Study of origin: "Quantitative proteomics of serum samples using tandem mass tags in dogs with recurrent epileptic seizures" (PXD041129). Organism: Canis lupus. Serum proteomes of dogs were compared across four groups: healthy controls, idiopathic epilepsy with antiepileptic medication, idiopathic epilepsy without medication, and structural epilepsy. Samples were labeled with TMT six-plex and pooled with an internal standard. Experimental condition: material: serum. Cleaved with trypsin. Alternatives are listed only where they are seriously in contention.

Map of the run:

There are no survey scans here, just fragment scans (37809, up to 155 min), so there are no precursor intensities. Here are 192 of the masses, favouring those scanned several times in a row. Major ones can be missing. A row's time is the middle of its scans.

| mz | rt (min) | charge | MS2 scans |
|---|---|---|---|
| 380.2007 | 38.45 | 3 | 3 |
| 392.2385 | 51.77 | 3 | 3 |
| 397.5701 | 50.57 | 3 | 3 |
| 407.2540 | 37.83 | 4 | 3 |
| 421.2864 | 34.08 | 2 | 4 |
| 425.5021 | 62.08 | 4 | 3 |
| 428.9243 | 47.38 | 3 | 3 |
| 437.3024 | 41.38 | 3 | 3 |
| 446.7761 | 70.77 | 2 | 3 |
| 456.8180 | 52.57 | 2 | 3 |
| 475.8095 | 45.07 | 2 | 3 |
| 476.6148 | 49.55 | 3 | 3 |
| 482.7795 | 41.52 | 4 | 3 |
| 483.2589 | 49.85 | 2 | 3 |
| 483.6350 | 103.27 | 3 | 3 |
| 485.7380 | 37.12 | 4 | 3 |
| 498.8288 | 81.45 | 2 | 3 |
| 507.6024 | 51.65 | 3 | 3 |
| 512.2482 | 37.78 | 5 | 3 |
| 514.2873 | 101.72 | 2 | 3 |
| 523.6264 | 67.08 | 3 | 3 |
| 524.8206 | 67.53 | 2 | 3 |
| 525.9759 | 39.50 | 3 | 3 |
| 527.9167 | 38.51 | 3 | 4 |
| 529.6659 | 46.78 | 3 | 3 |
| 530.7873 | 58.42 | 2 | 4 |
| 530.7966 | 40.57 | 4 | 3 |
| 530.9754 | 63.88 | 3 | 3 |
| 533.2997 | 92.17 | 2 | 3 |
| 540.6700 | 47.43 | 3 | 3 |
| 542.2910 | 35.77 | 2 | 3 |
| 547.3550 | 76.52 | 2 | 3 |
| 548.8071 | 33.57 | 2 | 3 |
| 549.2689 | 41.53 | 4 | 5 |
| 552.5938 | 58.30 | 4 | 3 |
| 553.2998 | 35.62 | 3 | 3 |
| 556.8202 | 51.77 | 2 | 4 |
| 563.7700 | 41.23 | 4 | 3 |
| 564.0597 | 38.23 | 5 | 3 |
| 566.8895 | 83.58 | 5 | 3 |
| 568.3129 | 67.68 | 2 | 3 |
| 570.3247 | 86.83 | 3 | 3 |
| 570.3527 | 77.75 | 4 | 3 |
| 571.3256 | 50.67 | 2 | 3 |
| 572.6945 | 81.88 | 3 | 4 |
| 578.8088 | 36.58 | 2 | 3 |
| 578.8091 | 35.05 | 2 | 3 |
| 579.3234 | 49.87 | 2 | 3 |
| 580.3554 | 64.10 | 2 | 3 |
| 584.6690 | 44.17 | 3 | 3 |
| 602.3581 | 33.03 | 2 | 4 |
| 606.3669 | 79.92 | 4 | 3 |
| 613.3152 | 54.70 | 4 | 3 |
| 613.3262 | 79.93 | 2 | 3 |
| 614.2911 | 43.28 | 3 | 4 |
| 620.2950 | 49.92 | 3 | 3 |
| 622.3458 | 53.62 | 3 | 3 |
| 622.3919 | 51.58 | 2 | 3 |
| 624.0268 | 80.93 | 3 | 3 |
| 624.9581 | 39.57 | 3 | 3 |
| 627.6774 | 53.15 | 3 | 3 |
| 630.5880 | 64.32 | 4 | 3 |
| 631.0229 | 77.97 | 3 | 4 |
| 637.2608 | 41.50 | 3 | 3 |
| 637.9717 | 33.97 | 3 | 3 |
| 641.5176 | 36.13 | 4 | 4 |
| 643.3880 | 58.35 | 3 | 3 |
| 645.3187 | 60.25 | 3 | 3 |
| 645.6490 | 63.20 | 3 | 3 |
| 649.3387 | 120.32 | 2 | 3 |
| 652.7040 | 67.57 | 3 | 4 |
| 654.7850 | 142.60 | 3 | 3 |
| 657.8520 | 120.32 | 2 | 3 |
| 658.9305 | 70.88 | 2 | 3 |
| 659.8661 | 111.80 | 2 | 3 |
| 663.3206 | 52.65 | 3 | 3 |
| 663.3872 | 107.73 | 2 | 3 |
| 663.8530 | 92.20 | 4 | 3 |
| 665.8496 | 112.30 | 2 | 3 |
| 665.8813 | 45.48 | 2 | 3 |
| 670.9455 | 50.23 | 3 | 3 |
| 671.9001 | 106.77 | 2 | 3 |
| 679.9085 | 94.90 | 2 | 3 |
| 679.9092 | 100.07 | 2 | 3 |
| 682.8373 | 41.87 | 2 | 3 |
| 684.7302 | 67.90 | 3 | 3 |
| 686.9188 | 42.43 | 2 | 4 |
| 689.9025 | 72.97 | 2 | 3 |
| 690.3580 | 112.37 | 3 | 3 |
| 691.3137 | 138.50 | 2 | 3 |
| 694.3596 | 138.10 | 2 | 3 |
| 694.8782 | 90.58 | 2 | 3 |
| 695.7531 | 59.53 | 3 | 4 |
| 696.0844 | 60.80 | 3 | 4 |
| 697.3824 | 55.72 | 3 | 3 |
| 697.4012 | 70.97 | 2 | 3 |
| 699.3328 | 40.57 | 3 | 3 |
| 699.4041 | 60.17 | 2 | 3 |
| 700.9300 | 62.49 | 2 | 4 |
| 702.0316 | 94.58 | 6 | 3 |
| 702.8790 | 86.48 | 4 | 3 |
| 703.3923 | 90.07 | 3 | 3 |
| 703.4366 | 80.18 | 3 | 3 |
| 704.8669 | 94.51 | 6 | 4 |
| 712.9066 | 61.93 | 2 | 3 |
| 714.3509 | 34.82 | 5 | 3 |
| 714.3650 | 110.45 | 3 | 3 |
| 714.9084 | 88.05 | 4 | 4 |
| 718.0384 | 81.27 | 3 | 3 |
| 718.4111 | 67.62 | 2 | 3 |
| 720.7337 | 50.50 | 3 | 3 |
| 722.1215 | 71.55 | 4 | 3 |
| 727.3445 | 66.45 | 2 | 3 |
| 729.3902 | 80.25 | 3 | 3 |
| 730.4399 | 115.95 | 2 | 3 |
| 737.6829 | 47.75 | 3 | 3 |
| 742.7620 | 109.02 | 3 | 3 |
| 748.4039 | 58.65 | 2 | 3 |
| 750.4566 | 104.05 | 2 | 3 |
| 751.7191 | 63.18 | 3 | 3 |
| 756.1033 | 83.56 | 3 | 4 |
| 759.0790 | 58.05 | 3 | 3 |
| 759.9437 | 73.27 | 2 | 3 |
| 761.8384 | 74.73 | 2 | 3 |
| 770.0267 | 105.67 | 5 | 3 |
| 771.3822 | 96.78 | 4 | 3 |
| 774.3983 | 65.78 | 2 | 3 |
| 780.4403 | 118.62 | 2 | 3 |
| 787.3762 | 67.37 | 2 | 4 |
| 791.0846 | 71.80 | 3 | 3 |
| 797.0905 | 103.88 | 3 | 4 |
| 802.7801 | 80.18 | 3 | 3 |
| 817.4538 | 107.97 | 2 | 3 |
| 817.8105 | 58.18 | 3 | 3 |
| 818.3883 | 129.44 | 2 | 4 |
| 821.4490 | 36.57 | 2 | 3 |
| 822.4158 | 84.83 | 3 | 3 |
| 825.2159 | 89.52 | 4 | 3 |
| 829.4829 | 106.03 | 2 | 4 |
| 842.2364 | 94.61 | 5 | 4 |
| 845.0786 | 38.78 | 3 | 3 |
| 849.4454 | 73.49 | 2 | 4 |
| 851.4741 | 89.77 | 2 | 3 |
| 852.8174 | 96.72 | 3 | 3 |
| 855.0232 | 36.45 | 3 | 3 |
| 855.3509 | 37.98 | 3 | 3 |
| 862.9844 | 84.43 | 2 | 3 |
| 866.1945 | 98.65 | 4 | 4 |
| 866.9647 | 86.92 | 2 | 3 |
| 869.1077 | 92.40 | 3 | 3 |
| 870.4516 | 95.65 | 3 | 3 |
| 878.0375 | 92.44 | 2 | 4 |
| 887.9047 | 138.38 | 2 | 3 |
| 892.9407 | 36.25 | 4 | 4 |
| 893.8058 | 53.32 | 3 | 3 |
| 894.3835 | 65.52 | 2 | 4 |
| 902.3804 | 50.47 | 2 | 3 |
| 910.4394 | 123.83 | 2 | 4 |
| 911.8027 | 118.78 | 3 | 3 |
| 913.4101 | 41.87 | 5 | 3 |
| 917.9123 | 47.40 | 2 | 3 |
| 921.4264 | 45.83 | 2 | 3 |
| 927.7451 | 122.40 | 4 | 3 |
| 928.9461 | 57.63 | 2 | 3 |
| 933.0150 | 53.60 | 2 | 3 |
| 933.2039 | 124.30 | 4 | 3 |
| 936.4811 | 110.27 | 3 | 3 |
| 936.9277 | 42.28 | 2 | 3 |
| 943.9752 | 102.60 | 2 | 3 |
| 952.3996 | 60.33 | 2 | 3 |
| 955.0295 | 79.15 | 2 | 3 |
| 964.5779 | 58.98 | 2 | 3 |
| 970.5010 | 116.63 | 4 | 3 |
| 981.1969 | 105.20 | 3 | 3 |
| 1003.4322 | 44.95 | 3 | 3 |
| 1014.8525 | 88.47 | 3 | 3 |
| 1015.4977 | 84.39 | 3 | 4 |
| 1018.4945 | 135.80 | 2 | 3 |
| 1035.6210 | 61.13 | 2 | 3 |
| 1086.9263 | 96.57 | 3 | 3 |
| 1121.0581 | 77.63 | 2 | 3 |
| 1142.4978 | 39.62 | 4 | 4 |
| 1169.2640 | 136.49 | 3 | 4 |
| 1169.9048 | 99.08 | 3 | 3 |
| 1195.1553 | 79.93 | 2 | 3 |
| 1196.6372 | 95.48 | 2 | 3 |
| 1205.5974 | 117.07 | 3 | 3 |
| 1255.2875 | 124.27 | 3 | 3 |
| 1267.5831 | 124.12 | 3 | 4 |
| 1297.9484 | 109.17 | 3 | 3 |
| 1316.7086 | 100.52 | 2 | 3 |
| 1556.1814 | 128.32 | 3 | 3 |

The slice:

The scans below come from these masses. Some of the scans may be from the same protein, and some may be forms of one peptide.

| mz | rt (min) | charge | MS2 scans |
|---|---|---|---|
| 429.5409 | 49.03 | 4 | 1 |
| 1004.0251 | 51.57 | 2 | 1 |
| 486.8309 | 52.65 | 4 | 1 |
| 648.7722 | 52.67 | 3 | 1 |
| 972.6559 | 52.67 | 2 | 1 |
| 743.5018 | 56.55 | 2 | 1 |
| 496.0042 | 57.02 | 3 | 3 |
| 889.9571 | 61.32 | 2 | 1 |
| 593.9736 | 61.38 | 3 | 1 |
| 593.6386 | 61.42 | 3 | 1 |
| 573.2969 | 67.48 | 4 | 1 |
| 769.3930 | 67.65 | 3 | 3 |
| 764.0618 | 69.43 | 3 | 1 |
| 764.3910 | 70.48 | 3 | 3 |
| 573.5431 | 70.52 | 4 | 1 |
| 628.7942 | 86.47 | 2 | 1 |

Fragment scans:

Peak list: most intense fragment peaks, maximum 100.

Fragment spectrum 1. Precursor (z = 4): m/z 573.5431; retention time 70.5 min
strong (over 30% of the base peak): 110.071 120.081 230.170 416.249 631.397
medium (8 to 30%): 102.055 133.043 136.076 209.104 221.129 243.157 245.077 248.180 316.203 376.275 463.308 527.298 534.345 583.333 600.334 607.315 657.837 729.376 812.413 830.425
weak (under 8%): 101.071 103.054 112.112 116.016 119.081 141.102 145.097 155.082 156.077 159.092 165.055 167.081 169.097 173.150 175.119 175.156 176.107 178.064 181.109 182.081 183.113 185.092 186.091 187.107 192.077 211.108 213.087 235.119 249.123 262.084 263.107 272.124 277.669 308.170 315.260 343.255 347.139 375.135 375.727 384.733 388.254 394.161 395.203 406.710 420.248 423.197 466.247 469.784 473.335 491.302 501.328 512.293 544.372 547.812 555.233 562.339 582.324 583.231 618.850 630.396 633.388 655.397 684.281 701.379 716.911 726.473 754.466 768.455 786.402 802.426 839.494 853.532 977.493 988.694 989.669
Fragment matches:
376.275 y1 +K[TMT6plex]
463.308 y2 +S
534.345 y3 +A
631.397 y4 +P
316.203 y4^2
768.455 y5 +H
384.733 y5^2
839.494 y6 +A
420.248 y6^2
469.784 y7^2 +V
527.298 y8^2 +N[Deamidated]
607.315 y9^2 +C[Carbamidomethyl]
657.837 y10^2 +T
416.249 b1 +[TMT6plex]-W
600.334 b3 +PS
729.376 b4 +E
830.425 b5 +T
977.493 b6 +F
375.727 y5-H2O^2
582.324 b3-H2O
812.413 b5-H2O
388.254 a1
701.379 a4
802.426 a5
141.102 PA-CO internal
167.081 PS-H2O internal
169.097 PA internal
181.109 AH-CO internal
185.092 PS internal
209.104 AH internal
221.129 TF-CO internal
235.119 HP internal
249.123 TF internal
262.084 TC[Carbamidomethyl] internal
308.170 VAH internal
375.135 C[Carbamidomethyl]N[Deamidated]V internal
423.197 N[Deamidated]VAH internal
102.055 imm E
110.071 imm H
120.081 imm F
133.043 imm C(cam)
159.092 imm W
230.170 intact tag
ID: [TMT6plex]-WPSETFTC[Carbamidomethyl]N[Deamidated]VAHPASK[TMT6plex]
Match confidence: 99%
Next best: none close

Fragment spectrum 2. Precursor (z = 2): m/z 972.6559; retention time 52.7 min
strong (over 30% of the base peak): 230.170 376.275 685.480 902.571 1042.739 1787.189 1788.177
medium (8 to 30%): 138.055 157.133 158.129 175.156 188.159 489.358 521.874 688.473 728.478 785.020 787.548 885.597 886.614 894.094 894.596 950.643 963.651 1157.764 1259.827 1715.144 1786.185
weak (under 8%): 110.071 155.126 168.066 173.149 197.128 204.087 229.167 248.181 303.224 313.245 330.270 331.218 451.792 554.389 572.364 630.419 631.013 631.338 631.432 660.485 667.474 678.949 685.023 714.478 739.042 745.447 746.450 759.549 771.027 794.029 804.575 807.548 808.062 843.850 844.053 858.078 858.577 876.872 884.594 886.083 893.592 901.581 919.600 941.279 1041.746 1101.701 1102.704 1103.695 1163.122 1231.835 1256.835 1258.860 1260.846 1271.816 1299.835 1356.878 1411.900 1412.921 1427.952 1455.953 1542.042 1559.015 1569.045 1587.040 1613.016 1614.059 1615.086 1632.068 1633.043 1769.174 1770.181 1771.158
Fragment matches:
376.275 y1 +K[TMT6plex]
489.358 y2 +L
685.480 y4 +PV
1042.739 y5 +K[TMT6plex]
521.874 y5^2
1157.764 y6 +D
1256.835 y7 +V
807.548 y8^2 +K[TMT6plex]
331.218 b1 +[TMT6plex]-T
688.473 b2 +K[TMT6plex]
787.548 b3 +V
902.571 b4 +D
451.792 b4^2
1259.827 b5 +K[TMT6plex]
630.419 b5^2
1356.878 b6 +P
678.949 b6^2
1455.953 b7 +V
728.478 b7^2
1569.045 b8 +L
785.020 b8^2
667.474 y4-H2O
303.224 a1
660.485 a2
759.549 a3
1231.835 a5
1427.952 a7
963.651 precursor-H2O^2
554.389 K[TMT6plex]PV internal
572.364 K[TMT6plex]VD internal
230.170 intact tag
ID: [TMT6plex]-TK[TMT6plex]VDK[TMT6plex]PVLK[TMT6plex]
Match confidence: 99%
Next best: none close

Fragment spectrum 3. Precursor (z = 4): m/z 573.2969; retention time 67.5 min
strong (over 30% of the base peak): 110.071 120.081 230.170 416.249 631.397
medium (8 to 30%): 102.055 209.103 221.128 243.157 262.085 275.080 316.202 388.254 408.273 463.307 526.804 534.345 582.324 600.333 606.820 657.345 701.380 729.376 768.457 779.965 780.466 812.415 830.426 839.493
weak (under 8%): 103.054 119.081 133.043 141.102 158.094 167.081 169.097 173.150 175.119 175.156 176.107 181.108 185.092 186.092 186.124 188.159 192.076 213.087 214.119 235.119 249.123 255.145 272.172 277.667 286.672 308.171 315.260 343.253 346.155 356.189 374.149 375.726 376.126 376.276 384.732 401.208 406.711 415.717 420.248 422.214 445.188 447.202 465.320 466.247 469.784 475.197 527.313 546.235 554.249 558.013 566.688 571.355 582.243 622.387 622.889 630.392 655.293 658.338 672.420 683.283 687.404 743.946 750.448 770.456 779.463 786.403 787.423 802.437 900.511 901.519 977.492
Compared with scan 1, the neutral mass is about 0.98 Da lighter. Recurring here: scan 1's y3, y4, y4^2, y5, y5^2, y6, y6^2 and y7^2. Moved by the same mass, divided by the ion's charge: that scan's y8^2 to 526.804, y9^2 to 606.820, y10^2 to 657.345.
Fragment matches:
376.276 y1 +K[TMT6plex]
463.307 y2 +S
534.345 y3 +A
631.397 y4 +P
316.202 y4^2
768.457 y5 +H
384.732 y5^2
839.493 y6 +A
420.248 y6^2
469.784 y7^2 +V
526.804 y8^2 +N
606.820 y9^2 +C[Carbamidomethyl]
657.345 y10^2 +T
416.249 b1 +[TMT6plex]-W
600.333 b3 +PS
729.376 b4 +E
830.426 b5 +T
977.492 b6 +F
750.448 y5-H2O
375.726 y5-H2O^2
582.324 b3-H2O
812.415 b5-H2O
388.254 a1
701.380 a4
141.102 PA-CO internal
167.081 PS-H2O internal
169.097 PA internal
181.108 AH-CO internal
185.092 PS internal
186.124 NV-CO internal
209.103 AH internal
214.119 NV internal
221.128 TF-CO internal
235.119 HP internal
249.123 TF internal
262.085 TC[Carbamidomethyl] internal
275.080 C[Carbamidomethyl]N internal
308.171 VAH internal
374.149 C[Carbamidomethyl]NV internal
376.126 TC[Carbamidomethyl]N internal
422.214 NVAH internal
445.188 C[Carbamidomethyl]NVA internal
475.197 TC[Carbamidomethyl]NV internal
102.055 imm E
110.071 imm H
120.081 imm F
133.043 imm C(cam)
230.170 intact tag
ID: [TMT6plex]-WPSETFTC[Carbamidomethyl]NVAHPASK[TMT6plex]
Match confidence: 99%
Next best: none close

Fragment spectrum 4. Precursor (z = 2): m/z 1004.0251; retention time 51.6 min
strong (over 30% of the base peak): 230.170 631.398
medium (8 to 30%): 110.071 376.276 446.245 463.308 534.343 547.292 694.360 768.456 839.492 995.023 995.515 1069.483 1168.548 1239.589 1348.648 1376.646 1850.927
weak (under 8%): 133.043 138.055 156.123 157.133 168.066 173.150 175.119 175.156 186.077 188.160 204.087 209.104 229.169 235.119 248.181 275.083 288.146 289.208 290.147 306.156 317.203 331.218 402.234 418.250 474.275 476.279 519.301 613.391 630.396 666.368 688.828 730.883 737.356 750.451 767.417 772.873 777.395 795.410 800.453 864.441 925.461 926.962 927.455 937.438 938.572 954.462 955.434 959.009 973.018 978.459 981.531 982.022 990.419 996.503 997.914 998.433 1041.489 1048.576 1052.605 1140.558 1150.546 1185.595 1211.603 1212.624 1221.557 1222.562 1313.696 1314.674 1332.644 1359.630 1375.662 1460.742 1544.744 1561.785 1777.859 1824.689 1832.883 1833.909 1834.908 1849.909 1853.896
Against scan 3, this peptide measures about 283.12 Da lighter. Shared peaks include scan 3's y1, y2, y3, y4, y5 and y6. Moved by the same mass: that scan's b3 to 317.203 (b1 here), b4 to 446.245 (b2 here), b5 to 547.292 (b3 here), b6 to 694.360 (b4 here).
Fragment matches:
376.276 y1 +K[TMT6plex]
463.308 y2 +S
534.343 y3 +A
631.398 y4 +P
768.456 y5 +H
839.492 y6 +A
938.572 y7 +V
1052.605 y8 +N
1212.624 y9 +C[Carbamidomethyl]
1313.696 y10 +T
1460.742 y11 +F
730.883 y11^2
1561.785 y12 +T
317.203 b1 +[TMT6plex]-S
446.245 b2 +E
547.292 b3 +T
694.360 b4 +F
795.410 b5 +T
955.434 b6 +C[Carbamidomethyl]
1069.483 b7 +N
1168.548 b8 +V
1239.589 b9 +A
1376.646 b10 +H
688.828 b10^2
737.356 b11^2 +P
1544.744 b12 +A
772.873 b12^2
613.391 y4-H2O
750.451 y5-H2O
777.395 b5-H2O
937.438 b6-H2O
1150.546 b8-H2O
1222.562 b9-NH3
1359.630 b10-NH3
289.208 a1
418.250 a2
519.301 a3
666.368 a4
767.417 a5
1041.489 a7
1140.558 a8
1348.648 a10
995.023 precursor-H2O^2
995.515 precursor-NH3^2
209.104 AH internal
235.119 HP internal
275.083 C[Carbamidomethyl]N internal
306.156 AHP internal
110.071 imm H
133.043 imm C(cam)
230.170 intact tag
ID: [TMT6plex]-SETFTC[Carbamidomethyl]NVAHPASK[TMT6plex]
Match confidence: 99%
Next best: none close

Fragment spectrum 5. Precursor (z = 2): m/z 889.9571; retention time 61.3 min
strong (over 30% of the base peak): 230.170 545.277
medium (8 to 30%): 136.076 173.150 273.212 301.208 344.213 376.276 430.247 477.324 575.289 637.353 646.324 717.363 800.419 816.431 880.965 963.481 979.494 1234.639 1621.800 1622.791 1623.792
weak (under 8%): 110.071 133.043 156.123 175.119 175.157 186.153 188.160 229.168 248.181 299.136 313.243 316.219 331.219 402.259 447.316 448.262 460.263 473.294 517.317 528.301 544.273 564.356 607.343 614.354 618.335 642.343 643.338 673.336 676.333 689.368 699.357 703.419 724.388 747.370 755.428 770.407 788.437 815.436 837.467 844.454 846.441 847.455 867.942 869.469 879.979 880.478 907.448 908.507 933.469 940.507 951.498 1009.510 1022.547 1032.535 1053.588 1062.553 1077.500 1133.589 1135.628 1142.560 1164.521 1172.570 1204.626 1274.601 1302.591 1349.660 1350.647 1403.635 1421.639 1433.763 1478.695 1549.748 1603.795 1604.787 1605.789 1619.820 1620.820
Fragment matches:
376.276 y1 +K[TMT6plex]
447.316 y2 +A
607.343 y3 +C[Carbamidomethyl]
770.407 y4 +Y
933.469 y5 +Y
1032.535 y6 +V
1204.626 y8 +TA
331.219 b1 +[TMT6plex]-T
460.263 b2 +E
575.289 b3 +D
676.333 b4 +T
747.370 b5 +A
846.441 b6 +V
1009.510 b7 +Y
1172.570 b8 +Y
1403.635 b10 +C[Carbamidomethyl]A
880.965 precursor-H2O^2
133.043 imm C(cam)
136.076 imm Y
230.170 intact tag
ID: [TMT6plex]-TEDTAVYYC[Carbamidomethyl]AK[TMT6plex]
Match confidence: 90%
Next best: none close
Probably mixed in: [TMT6plex]-NPSNLNALC[Carbamidomethyl]STK[TMT6plex] (2+, m/z 888.99): y2 477.324, b3 528.301, y3 564.356, b4 642.343, y4 724.388, b5 755.428, y5 837.467, b6 869.469, y6 908.507, b7 940.507, y7 1022.547, b8 1053.588, y8 1135.628, y11 1433.763

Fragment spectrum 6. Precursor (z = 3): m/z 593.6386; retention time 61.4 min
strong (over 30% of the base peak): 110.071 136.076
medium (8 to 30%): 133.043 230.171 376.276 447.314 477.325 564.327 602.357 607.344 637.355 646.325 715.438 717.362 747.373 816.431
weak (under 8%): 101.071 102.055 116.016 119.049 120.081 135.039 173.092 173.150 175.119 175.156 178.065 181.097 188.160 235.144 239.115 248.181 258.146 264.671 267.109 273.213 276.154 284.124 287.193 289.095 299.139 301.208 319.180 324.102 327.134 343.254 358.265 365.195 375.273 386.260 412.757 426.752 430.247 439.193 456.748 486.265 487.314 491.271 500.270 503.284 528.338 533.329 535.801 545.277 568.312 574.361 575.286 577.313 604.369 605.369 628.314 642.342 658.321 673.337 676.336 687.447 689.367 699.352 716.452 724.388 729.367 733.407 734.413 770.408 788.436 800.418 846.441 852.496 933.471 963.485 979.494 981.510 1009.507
Same neutral mass as scan 5, in a different charge state and at about the same time. The peaks in common include scan 5's b5, b6, b7, y1, y2, y3, y4 and y5.
Fragment matches:
376.276 y1 +K[TMT6plex]
447.314 y2 +A
607.344 y3 +C[Carbamidomethyl]
770.408 y4 +Y
933.471 y5 +Y
575.286 b3 +[TMT6plex]-TED
676.336 b4 +T
747.373 b5 +A
846.441 b6 +V
1009.507 b7 +Y
358.265 y1-H2O
658.321 b4-H2O
729.367 b5-H2O
981.510 a7
102.055 imm E
133.043 imm C(cam)
136.076 imm Y
230.171 intact tag
ID: [TMT6plex]-TEDTAVYYC[Carbamidomethyl]AK[TMT6plex]
Match confidence: 99%
Next best: none close

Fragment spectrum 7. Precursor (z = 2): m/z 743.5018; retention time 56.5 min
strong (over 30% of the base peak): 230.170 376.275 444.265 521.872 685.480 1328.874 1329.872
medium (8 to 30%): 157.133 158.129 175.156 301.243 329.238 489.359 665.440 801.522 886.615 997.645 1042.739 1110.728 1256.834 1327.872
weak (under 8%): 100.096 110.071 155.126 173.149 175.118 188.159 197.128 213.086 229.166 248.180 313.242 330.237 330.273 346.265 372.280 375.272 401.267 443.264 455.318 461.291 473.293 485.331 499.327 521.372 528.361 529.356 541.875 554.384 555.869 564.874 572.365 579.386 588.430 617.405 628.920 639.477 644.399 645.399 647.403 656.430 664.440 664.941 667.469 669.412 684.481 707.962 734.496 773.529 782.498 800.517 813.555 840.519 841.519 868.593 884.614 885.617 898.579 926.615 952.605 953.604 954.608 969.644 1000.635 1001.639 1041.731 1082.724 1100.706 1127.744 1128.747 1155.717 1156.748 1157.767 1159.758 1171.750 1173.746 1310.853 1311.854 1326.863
Relative to scan 2, the neutral mass is about 458.31 Da lighter. Shared peaks include scan 2's y1, y2, y4, y5, y5^2 and y6. Shifted by that mass: that scan's b3 to 329.238 (b1 here), b4 to 444.265 (b2 here), b5 to 801.522 (b3 here), b6 to 898.579 (b4 here), b7 to 997.645 (b5 here).
Fragment matches:
376.275 y1 +K[TMT6plex]
489.359 y2 +L
588.430 y3 +V
685.480 y4 +P
1042.739 y5 +K[TMT6plex]
521.872 y5^2
1157.767 y6 +D
579.386 y6^2
329.238 b1 +[TMT6plex]-V
444.265 b2 +D
801.522 b3 +K[TMT6plex]
898.579 b4 +P
997.645 b5 +V
499.327 b5^2
1110.728 b6 +L
555.869 b6^2
667.469 y4-H2O
301.243 a1
773.529 a3
969.644 a5
734.496 precursor-H2O^2
197.128 PV internal
455.318 K[TMT6plex]P internal
473.293 DK[TMT6plex] internal
554.384 K[TMT6plex]PV internal
669.412 DK[TMT6plex]PV internal
230.170 intact tag
ID: [TMT6plex]-VDK[TMT6plex]PVLK[TMT6plex]
Match confidence: 99%
Next best: none close

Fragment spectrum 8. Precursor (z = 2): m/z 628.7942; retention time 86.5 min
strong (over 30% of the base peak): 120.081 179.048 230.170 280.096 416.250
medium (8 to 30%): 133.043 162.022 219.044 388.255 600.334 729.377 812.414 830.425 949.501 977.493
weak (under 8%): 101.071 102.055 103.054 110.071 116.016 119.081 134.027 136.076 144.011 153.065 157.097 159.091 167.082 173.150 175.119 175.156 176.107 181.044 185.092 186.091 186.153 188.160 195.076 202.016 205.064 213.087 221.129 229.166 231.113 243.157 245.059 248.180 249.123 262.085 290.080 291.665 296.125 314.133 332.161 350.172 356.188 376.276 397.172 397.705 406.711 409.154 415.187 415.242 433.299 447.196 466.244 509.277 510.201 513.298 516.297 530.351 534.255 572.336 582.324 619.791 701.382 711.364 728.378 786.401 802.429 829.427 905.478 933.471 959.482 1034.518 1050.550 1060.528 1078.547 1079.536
Against scan 3, this peptide measures about 1033.58 Da lighter. Recurring here: scan 3's b1, b3, b4, b5 and b6.
Fragment matches:
179.048 y1 +C[Carbamidomethyl]
280.096 y2 +T
416.250 b1 +[TMT6plex]-W
513.298 b2 +P
600.334 b3 +S
729.377 b4 +E
830.425 b5 +T
977.493 b6 +F
1078.547 b7 +T
262.085 y2-H2O
409.154 y3-H2O
510.201 y4-H2O
582.324 b3-H2O
711.364 b4-H2O
812.414 b5-H2O
959.482 b6-H2O
1060.528 b7-H2O
388.255 a1
572.336 a3
701.382 a4
802.429 a5
949.501 a6
1050.550 a7
619.791 precursor-H2O^2
157.097 PS-CO internal
167.082 PS-H2O internal
185.092 PS internal
221.129 TF-CO internal
231.113 TF-H2O internal
249.123 TF internal
296.125 PSE-H2O internal
314.133 PSE internal
332.161 TFT-H2O internal
350.172 TFT internal
102.055 imm E
120.081 imm F
133.043 imm C(cam)
159.091 imm W
230.170 intact tag
ID: [TMT6plex]-WPSETFTC[Carbamidomethyl]
Match confidence: 99%
Next best: none close

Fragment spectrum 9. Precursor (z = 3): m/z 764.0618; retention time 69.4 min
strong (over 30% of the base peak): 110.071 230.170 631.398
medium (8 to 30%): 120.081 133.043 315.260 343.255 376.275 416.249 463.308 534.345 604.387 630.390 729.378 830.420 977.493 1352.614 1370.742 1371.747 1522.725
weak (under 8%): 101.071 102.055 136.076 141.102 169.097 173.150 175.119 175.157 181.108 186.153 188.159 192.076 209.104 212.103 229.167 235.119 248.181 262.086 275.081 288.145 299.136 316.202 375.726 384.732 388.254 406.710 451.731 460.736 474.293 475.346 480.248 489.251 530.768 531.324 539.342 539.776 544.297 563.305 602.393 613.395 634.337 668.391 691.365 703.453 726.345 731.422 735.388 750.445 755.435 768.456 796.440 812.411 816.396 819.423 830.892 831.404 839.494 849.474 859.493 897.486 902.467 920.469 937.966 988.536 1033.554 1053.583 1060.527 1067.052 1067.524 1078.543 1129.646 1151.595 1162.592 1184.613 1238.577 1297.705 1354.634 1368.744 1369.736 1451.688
Same neutral mass as scan 3, at another charge, but 2 min later. Recurring here: that scan's y1, y2, y3, y4, y4^2, y5, y5^2 and y6.
Fragment matches:
376.275 y1 +K[TMT6plex]
463.308 y2 +S
534.345 y3 +A
631.398 y4 +P
316.202 y4^2
768.456 y5 +H
384.732 y5^2
839.494 y6 +A
937.966 y15^2
416.249 b1 +[TMT6plex]-W
729.378 b4 +PSE
830.420 b5 +T
977.493 b6 +F
1078.543 b7 +T
1238.577 b8 +C[Carbamidomethyl]
1352.614 b9 +N
1451.688 b10 +V
1522.725 b11 +A
750.445 y5-H2O
375.726 y5-H2O^2
812.411 b5-H2O
1060.527 b7-H2O
388.254 a1
141.102 PA-CO internal
169.097 PA internal
181.108 AH-CO internal
209.104 AH internal
235.119 HP internal
262.086 TC[Carbamidomethyl] internal
275.081 C[Carbamidomethyl]N internal
102.055 imm E
110.071 imm H
120.081 imm F
133.043 imm C(cam)
230.170 intact tag
ID: [TMT6plex]-WPSETFTC[Carbamidomethyl]NVAHPASK[TMT6plex]
Match confidence: 99%
Next best: none close
Probably mixed in: [TMT6plex]-LMGVTQEYK[TMT6plex] (2+, m/z 763.94): b2 474.293, y2 539.342, y4 796.440, b6 859.493, y5 897.486, b7 988.536, y7 1053.583, b8 1151.595, y8 1184.613

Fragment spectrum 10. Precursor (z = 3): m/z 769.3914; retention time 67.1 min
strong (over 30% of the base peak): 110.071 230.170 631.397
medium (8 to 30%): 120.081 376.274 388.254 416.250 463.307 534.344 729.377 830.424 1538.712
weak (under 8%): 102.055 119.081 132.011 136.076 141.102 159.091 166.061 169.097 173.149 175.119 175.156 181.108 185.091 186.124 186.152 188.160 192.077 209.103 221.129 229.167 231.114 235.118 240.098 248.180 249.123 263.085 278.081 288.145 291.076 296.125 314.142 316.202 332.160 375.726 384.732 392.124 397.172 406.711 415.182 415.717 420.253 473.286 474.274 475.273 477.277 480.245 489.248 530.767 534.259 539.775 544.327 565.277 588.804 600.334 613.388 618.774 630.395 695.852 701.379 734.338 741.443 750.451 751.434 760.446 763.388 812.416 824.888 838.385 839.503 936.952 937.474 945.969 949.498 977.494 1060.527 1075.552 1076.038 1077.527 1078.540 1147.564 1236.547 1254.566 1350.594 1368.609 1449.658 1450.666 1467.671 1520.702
Fragment matches: no assignments
ID: no confident match

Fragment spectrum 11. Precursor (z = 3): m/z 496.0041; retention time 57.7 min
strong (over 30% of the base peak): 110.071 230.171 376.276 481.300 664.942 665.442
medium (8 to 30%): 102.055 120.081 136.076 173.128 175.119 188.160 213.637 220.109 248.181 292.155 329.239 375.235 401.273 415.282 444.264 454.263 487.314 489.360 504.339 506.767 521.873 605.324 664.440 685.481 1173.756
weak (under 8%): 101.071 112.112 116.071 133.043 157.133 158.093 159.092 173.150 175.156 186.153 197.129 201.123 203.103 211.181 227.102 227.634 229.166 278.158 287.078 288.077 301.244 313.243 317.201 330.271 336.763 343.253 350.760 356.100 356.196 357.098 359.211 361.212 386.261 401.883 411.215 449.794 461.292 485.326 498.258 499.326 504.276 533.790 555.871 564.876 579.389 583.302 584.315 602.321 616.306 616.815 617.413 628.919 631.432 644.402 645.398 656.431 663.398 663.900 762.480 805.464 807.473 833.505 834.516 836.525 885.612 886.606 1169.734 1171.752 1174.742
The same neutral mass as scan 7, at another charge. Shared peaks include that scan's b2, b5^2, b6^2, y1, y2, y4, y5^2 and y6^2.
Fragment matches:
376.276 y1 +K[TMT6plex]
489.360 y2 +L
685.481 y4 +PV
229.166 y4^3
521.873 y5^2 +K[TMT6plex]
579.389 y6^2 +D
329.239 b1 +[TMT6plex]-V
444.264 b2 +D
449.794 b4^2 +K[TMT6plex]P
499.326 b5^2 +V
555.871 b6^2 +L
301.244 a1
230.171 intact tag
ID: [TMT6plex]-VDK[TMT6plex]PVLK[TMT6plex]
Match confidence: 99%
Next best: none close

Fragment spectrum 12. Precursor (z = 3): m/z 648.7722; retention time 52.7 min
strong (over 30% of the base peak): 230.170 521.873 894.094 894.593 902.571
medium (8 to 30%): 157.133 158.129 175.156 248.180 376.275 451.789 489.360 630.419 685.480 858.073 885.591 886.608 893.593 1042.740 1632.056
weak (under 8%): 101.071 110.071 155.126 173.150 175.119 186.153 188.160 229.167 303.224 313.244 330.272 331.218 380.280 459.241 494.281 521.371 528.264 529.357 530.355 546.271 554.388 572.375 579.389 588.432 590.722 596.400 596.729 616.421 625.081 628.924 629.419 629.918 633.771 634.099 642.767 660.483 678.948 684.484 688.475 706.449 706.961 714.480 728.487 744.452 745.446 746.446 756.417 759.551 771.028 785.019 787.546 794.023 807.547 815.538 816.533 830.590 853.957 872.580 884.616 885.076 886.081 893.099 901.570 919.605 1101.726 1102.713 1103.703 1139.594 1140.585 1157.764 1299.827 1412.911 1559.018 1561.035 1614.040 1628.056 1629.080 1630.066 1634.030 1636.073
Same neutral mass as scan 2, in a different charge state and at about the same time. Shared peaks include scan 2's b8^2, y1, y2, y4, y5, y5^2, y6 and y8^2.
Fragment matches:
376.275 y1 +K[TMT6plex]
489.360 y2 +L
588.432 y3 +V
685.480 y4 +P
1042.740 y5 +K[TMT6plex]
521.873 y5^2
1157.764 y6 +D
579.389 y6^2
628.924 y7^2 +V
807.547 y8^2 +K[TMT6plex]
331.218 b1 +[TMT6plex]-T
688.475 b2 +K[TMT6plex]
787.546 b3 +V
902.571 b4 +D
451.789 b4^2
630.419 b5^2 +K[TMT6plex]
678.948 b6^2 +P
728.487 b7^2 +V
785.019 b8^2 +L
303.224 a1
660.483 a2
759.551 a3
642.767 precursor-H2O^3
554.388 K[TMT6plex]PV internal
230.170 intact tag
629.419 y7^2 iso1
629.918 y7^2 iso2
ID: [TMT6plex]-TK[TMT6plex]VDK[TMT6plex]PVLK[TMT6plex]
Match confidence: 99%
Next best: none close

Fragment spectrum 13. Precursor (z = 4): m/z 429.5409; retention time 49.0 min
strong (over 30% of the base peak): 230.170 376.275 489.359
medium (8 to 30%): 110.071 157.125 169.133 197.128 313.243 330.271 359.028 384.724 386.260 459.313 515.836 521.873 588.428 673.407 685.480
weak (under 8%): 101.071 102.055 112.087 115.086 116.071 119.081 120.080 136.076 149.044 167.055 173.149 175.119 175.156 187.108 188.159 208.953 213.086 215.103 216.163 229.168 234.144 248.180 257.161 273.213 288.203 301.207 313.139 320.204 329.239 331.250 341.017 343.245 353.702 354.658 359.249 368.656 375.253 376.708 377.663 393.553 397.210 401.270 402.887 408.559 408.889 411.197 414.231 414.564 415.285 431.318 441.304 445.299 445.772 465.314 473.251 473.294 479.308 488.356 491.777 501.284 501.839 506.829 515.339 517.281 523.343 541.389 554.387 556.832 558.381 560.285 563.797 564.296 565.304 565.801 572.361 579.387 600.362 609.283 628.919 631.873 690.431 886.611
Compared with scan 12, the neutral mass is about 229.16 Da lighter. The peaks in common include scan 12's y1, y2, y3, y4, y5^2, y6^2 and y7^2. Shifted by that mass, divided by the ion's charge: that scan's b2 to 459.313, b3 to 558.381, b4 to 673.407, b5^2 to 515.836.
Fragment matches:
376.275 y1 +K[TMT6plex]
489.359 y2 +L
588.428 y3 +V
685.480 y4 +P
343.245 y4^2
521.873 y5^2 +K[TMT6plex]
579.387 y6^2 +D
628.919 y7^2 +V
459.313 b2 +TK[TMT6plex]
558.381 b3 +V
673.407 b4 +D
515.836 b5^2 +K[TMT6plex]
359.249 y1-NH3
441.304 b2-H2O
506.829 b5-H2O^2
431.318 a2
554.387 K[TMT6plex]PV internal
572.361 K[TMT6plex]VD internal
230.170 intact tag
ID: TK[TMT6plex]VDK[TMT6plex]PVLK[TMT6plex]
Match confidence: 99%
Next best: none close

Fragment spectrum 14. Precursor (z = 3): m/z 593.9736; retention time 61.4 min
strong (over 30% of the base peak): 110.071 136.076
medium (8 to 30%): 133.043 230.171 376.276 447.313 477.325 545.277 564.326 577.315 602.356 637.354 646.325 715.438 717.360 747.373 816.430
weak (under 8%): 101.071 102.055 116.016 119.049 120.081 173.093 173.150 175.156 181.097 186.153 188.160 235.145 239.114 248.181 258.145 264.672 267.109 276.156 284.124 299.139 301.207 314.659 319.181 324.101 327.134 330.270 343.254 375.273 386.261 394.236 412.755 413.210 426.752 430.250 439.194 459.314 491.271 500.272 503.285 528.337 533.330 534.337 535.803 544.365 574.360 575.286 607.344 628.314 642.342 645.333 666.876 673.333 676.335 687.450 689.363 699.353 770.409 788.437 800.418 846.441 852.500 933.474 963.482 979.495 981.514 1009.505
Fragment matches:
376.276 y1 +K[TMT6plex]
447.313 y2 +A
607.344 y3 +C[Carbamidomethyl]
770.409 y4 +Y
933.474 y5 +Y
575.286 b3 +[TMT6plex]-TED
676.335 b4 +T
747.373 b5 +A
846.441 b6 +V
1009.505 b7 +Y
981.514 a7
102.055 imm E
133.043 imm C(cam)
136.076 imm Y
230.171 intact tag
ID: [TMT6plex]-TEDTAVYYC[Carbamidomethyl]AK[TMT6plex] picked at isotope +1
Match confidence: 99%
Next best: none close

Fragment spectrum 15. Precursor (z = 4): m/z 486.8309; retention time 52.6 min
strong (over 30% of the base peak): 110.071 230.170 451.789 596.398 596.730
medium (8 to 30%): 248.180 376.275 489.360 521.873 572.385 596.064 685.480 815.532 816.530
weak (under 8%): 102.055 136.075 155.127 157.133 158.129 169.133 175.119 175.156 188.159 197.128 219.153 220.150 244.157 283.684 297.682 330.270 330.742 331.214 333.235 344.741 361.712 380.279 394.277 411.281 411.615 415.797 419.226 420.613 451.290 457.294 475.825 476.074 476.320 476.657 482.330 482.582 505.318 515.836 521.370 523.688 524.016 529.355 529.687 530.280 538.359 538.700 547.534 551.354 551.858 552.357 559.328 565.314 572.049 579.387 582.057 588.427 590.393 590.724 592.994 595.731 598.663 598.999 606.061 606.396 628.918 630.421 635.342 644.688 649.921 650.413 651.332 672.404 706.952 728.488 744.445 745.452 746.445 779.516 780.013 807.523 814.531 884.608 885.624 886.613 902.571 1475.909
Same neutral mass as scan 12, in a different charge state and at about the same time. The peaks in common include scan 12's b5^2, y1, y2, y3, y4, y5^2, y6^2 and y7^2.
Fragment matches:
376.275 y1 +K[TMT6plex]
489.360 y2 +L
588.427 y3 +V
685.480 y4 +P
521.873 y5^2 +K[TMT6plex]
579.387 y6^2 +D
628.918 y7^2 +V
538.700 y8^3 +K[TMT6plex]
331.214 b1 +[TMT6plex]-T
344.741 b2^2 +K[TMT6plex]
394.277 b3^2 +V
902.571 b4 +D
451.789 b4^2
630.421 b5^2 +K[TMT6plex]
420.613 b5^3
523.688 b8^3 +PVL
482.330 precursor-H2O^4
230.170 intact tag
482.582 precursor-H2O^4 iso1
ID: [TMT6plex]-TK[TMT6plex]VDK[TMT6plex]PVLK[TMT6plex]
Match confidence: 99%
Next best: none close

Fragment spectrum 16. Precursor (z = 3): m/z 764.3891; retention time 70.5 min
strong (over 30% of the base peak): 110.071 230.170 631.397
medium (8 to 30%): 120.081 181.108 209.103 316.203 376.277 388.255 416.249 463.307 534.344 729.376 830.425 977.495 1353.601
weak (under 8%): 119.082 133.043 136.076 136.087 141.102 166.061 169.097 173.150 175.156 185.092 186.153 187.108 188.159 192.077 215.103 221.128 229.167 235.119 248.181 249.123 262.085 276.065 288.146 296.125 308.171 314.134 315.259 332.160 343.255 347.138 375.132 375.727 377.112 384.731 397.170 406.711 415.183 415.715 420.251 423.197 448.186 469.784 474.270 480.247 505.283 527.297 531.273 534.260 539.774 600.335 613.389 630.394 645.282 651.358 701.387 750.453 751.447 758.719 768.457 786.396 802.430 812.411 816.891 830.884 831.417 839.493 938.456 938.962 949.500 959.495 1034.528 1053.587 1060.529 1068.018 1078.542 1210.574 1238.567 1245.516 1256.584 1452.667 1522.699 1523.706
The same neutral mass as scan 1, at another charge and at about the same time. The peaks in common include scan 1's y4, y4^2, y5, y5^2, y6, y6^2, y7^2 and y8^2.
Fragment matches:
376.277 y1 +K[TMT6plex]
463.307 y2 +S
534.344 y3 +A
631.397 y4 +P
316.203 y4^2
768.457 y5 +H
384.731 y5^2
839.493 y6 +A
420.251 y6^2
469.784 y7^2 +V
1053.587 y8 +N[Deamidated]
527.297 y8^2
938.456 y15^2
416.249 b1 +[TMT6plex]-W
600.335 b3 +PS
729.376 b4 +E
830.425 b5 +T
977.495 b6 +F
1078.542 b7 +T
1238.567 b8 +C[Carbamidomethyl]
1353.601 b9 +N[Deamidated]
1452.667 b10 +V
1523.706 b11 +A
830.884 b12^2 +H
613.389 y4-H2O
750.453 y5-H2O
375.727 y5-H2O^2
812.411 b5-H2O
1060.529 b7-H2O
388.255 a1
701.387 a4
802.430 a5
949.500 a6
1210.574 a8
758.719 precursor-NH3^3
141.102 PA-CO internal
169.097 PA internal
181.108 AH-CO internal
185.092 PS internal
187.108 N[Deamidated]V-CO internal
209.103 AH internal
215.103 N[Deamidated]V internal
221.128 TF-CO internal
235.119 HP internal
249.123 TF internal
262.085 TC[Carbamidomethyl] internal
276.065 C[Carbamidomethyl]N[Deamidated] internal
296.125 PSE-H2O internal
308.171 VAH internal
314.134 PSE internal
375.132 C[Carbamidomethyl]N[Deamidated]V internal
377.112 TC[Carbamidomethyl]N[Deamidated] internal
415.183 PSET internal
423.197 N[Deamidated]VAH internal
110.071 imm H
120.081 imm F
133.043 imm C(cam)
230.170 intact tag
938.962 y15^2 iso1
ID: [TMT6plex]-WPSETFTC[Carbamidomethyl]N[Deamidated]VAHPASK[TMT6plex]
Match confidence: 99%
Next best: none close

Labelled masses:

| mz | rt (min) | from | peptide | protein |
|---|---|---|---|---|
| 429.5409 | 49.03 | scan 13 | TK[TMT6plex]VDK[TMT6plex]PVLK[TMT6plex] | Ig-like domain-containing protein (A0A8I3NT93) |
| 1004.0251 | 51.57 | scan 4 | [TMT6plex]-SETFTC[Carbamidomethyl]NVAHPASK[TMT6plex] | Ig-like domain-containing protein (A0A8I3NT93) |
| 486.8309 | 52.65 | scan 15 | [TMT6plex]-TK[TMT6plex]VDK[TMT6plex]PVLK[TMT6plex] | Ig-like domain-containing protein (A0A8I3NT93) |
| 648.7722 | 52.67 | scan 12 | [TMT6plex]-TK[TMT6plex]VDK[TMT6plex]PVLK[TMT6plex] | Ig-like domain-containing protein (A0A8I3NT93) |
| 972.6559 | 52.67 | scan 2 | [TMT6plex]-TK[TMT6plex]VDK[TMT6plex]PVLK[TMT6plex] | Ig-like domain-containing protein (A0A8I3NT93) |
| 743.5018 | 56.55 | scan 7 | [TMT6plex]-VDK[TMT6plex]PVLK[TMT6plex] | Ig-like domain-containing protein (A0A8I3NT93) |
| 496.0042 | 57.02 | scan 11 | [TMT6plex]-VDK[TMT6plex]PVLK[TMT6plex] | Ig-like domain-containing protein (A0A8I3NT93) |
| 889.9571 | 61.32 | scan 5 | [TMT6plex]-TEDTAVYYC[Carbamidomethyl]AK[TMT6plex] | Ig-like domain-containing protein (A0A8I3NT93) |
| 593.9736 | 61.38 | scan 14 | [TMT6plex]-TEDTAVYYC[Carbamidomethyl]AK[TMT6plex] picked at isotope +1 | Ig-like domain-containing protein (A0A8I3NT93) |
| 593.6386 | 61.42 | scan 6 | [TMT6plex]-TEDTAVYYC[Carbamidomethyl]AK[TMT6plex] | Ig-like domain-containing protein (A0A8I3NT93) |
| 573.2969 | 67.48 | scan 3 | [TMT6plex]-WPSETFTC[Carbamidomethyl]NVAHPASK[TMT6plex] | Ig-like domain-containing protein (A0A8I3NT93) |
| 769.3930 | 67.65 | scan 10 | no label | - |
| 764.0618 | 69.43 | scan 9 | [TMT6plex]-WPSETFTC[Carbamidomethyl]NVAHPASK[TMT6plex] | Ig-like domain-containing protein (A0A8I3NT93) |
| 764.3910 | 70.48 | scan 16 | [TMT6plex]-WPSETFTC[Carbamidomethyl]N[Deamidated]VAHPASK[TMT6plex] | Ig-like domain-containing protein (A0A8I3NT93) |
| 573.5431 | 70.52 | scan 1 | [TMT6plex]-WPSETFTC[Carbamidomethyl]N[Deamidated]VAHPASK[TMT6plex] | Ig-like domain-containing protein (A0A8I3NT93) |
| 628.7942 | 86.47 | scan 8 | [TMT6plex]-WPSETFTC[Carbamidomethyl] | Ig-like domain-containing protein (A0A8I3NT93) |

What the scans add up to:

- Scans 1, 2, 3, 4, 5, 6, 7, 8, 9, 11, 12, 13, 14, 15 and 16: 6 peptides of Ig-like domain-containing protein (A0A8I3NT93). These scans cover residues 107-117 and 207-231 of its 466 residues.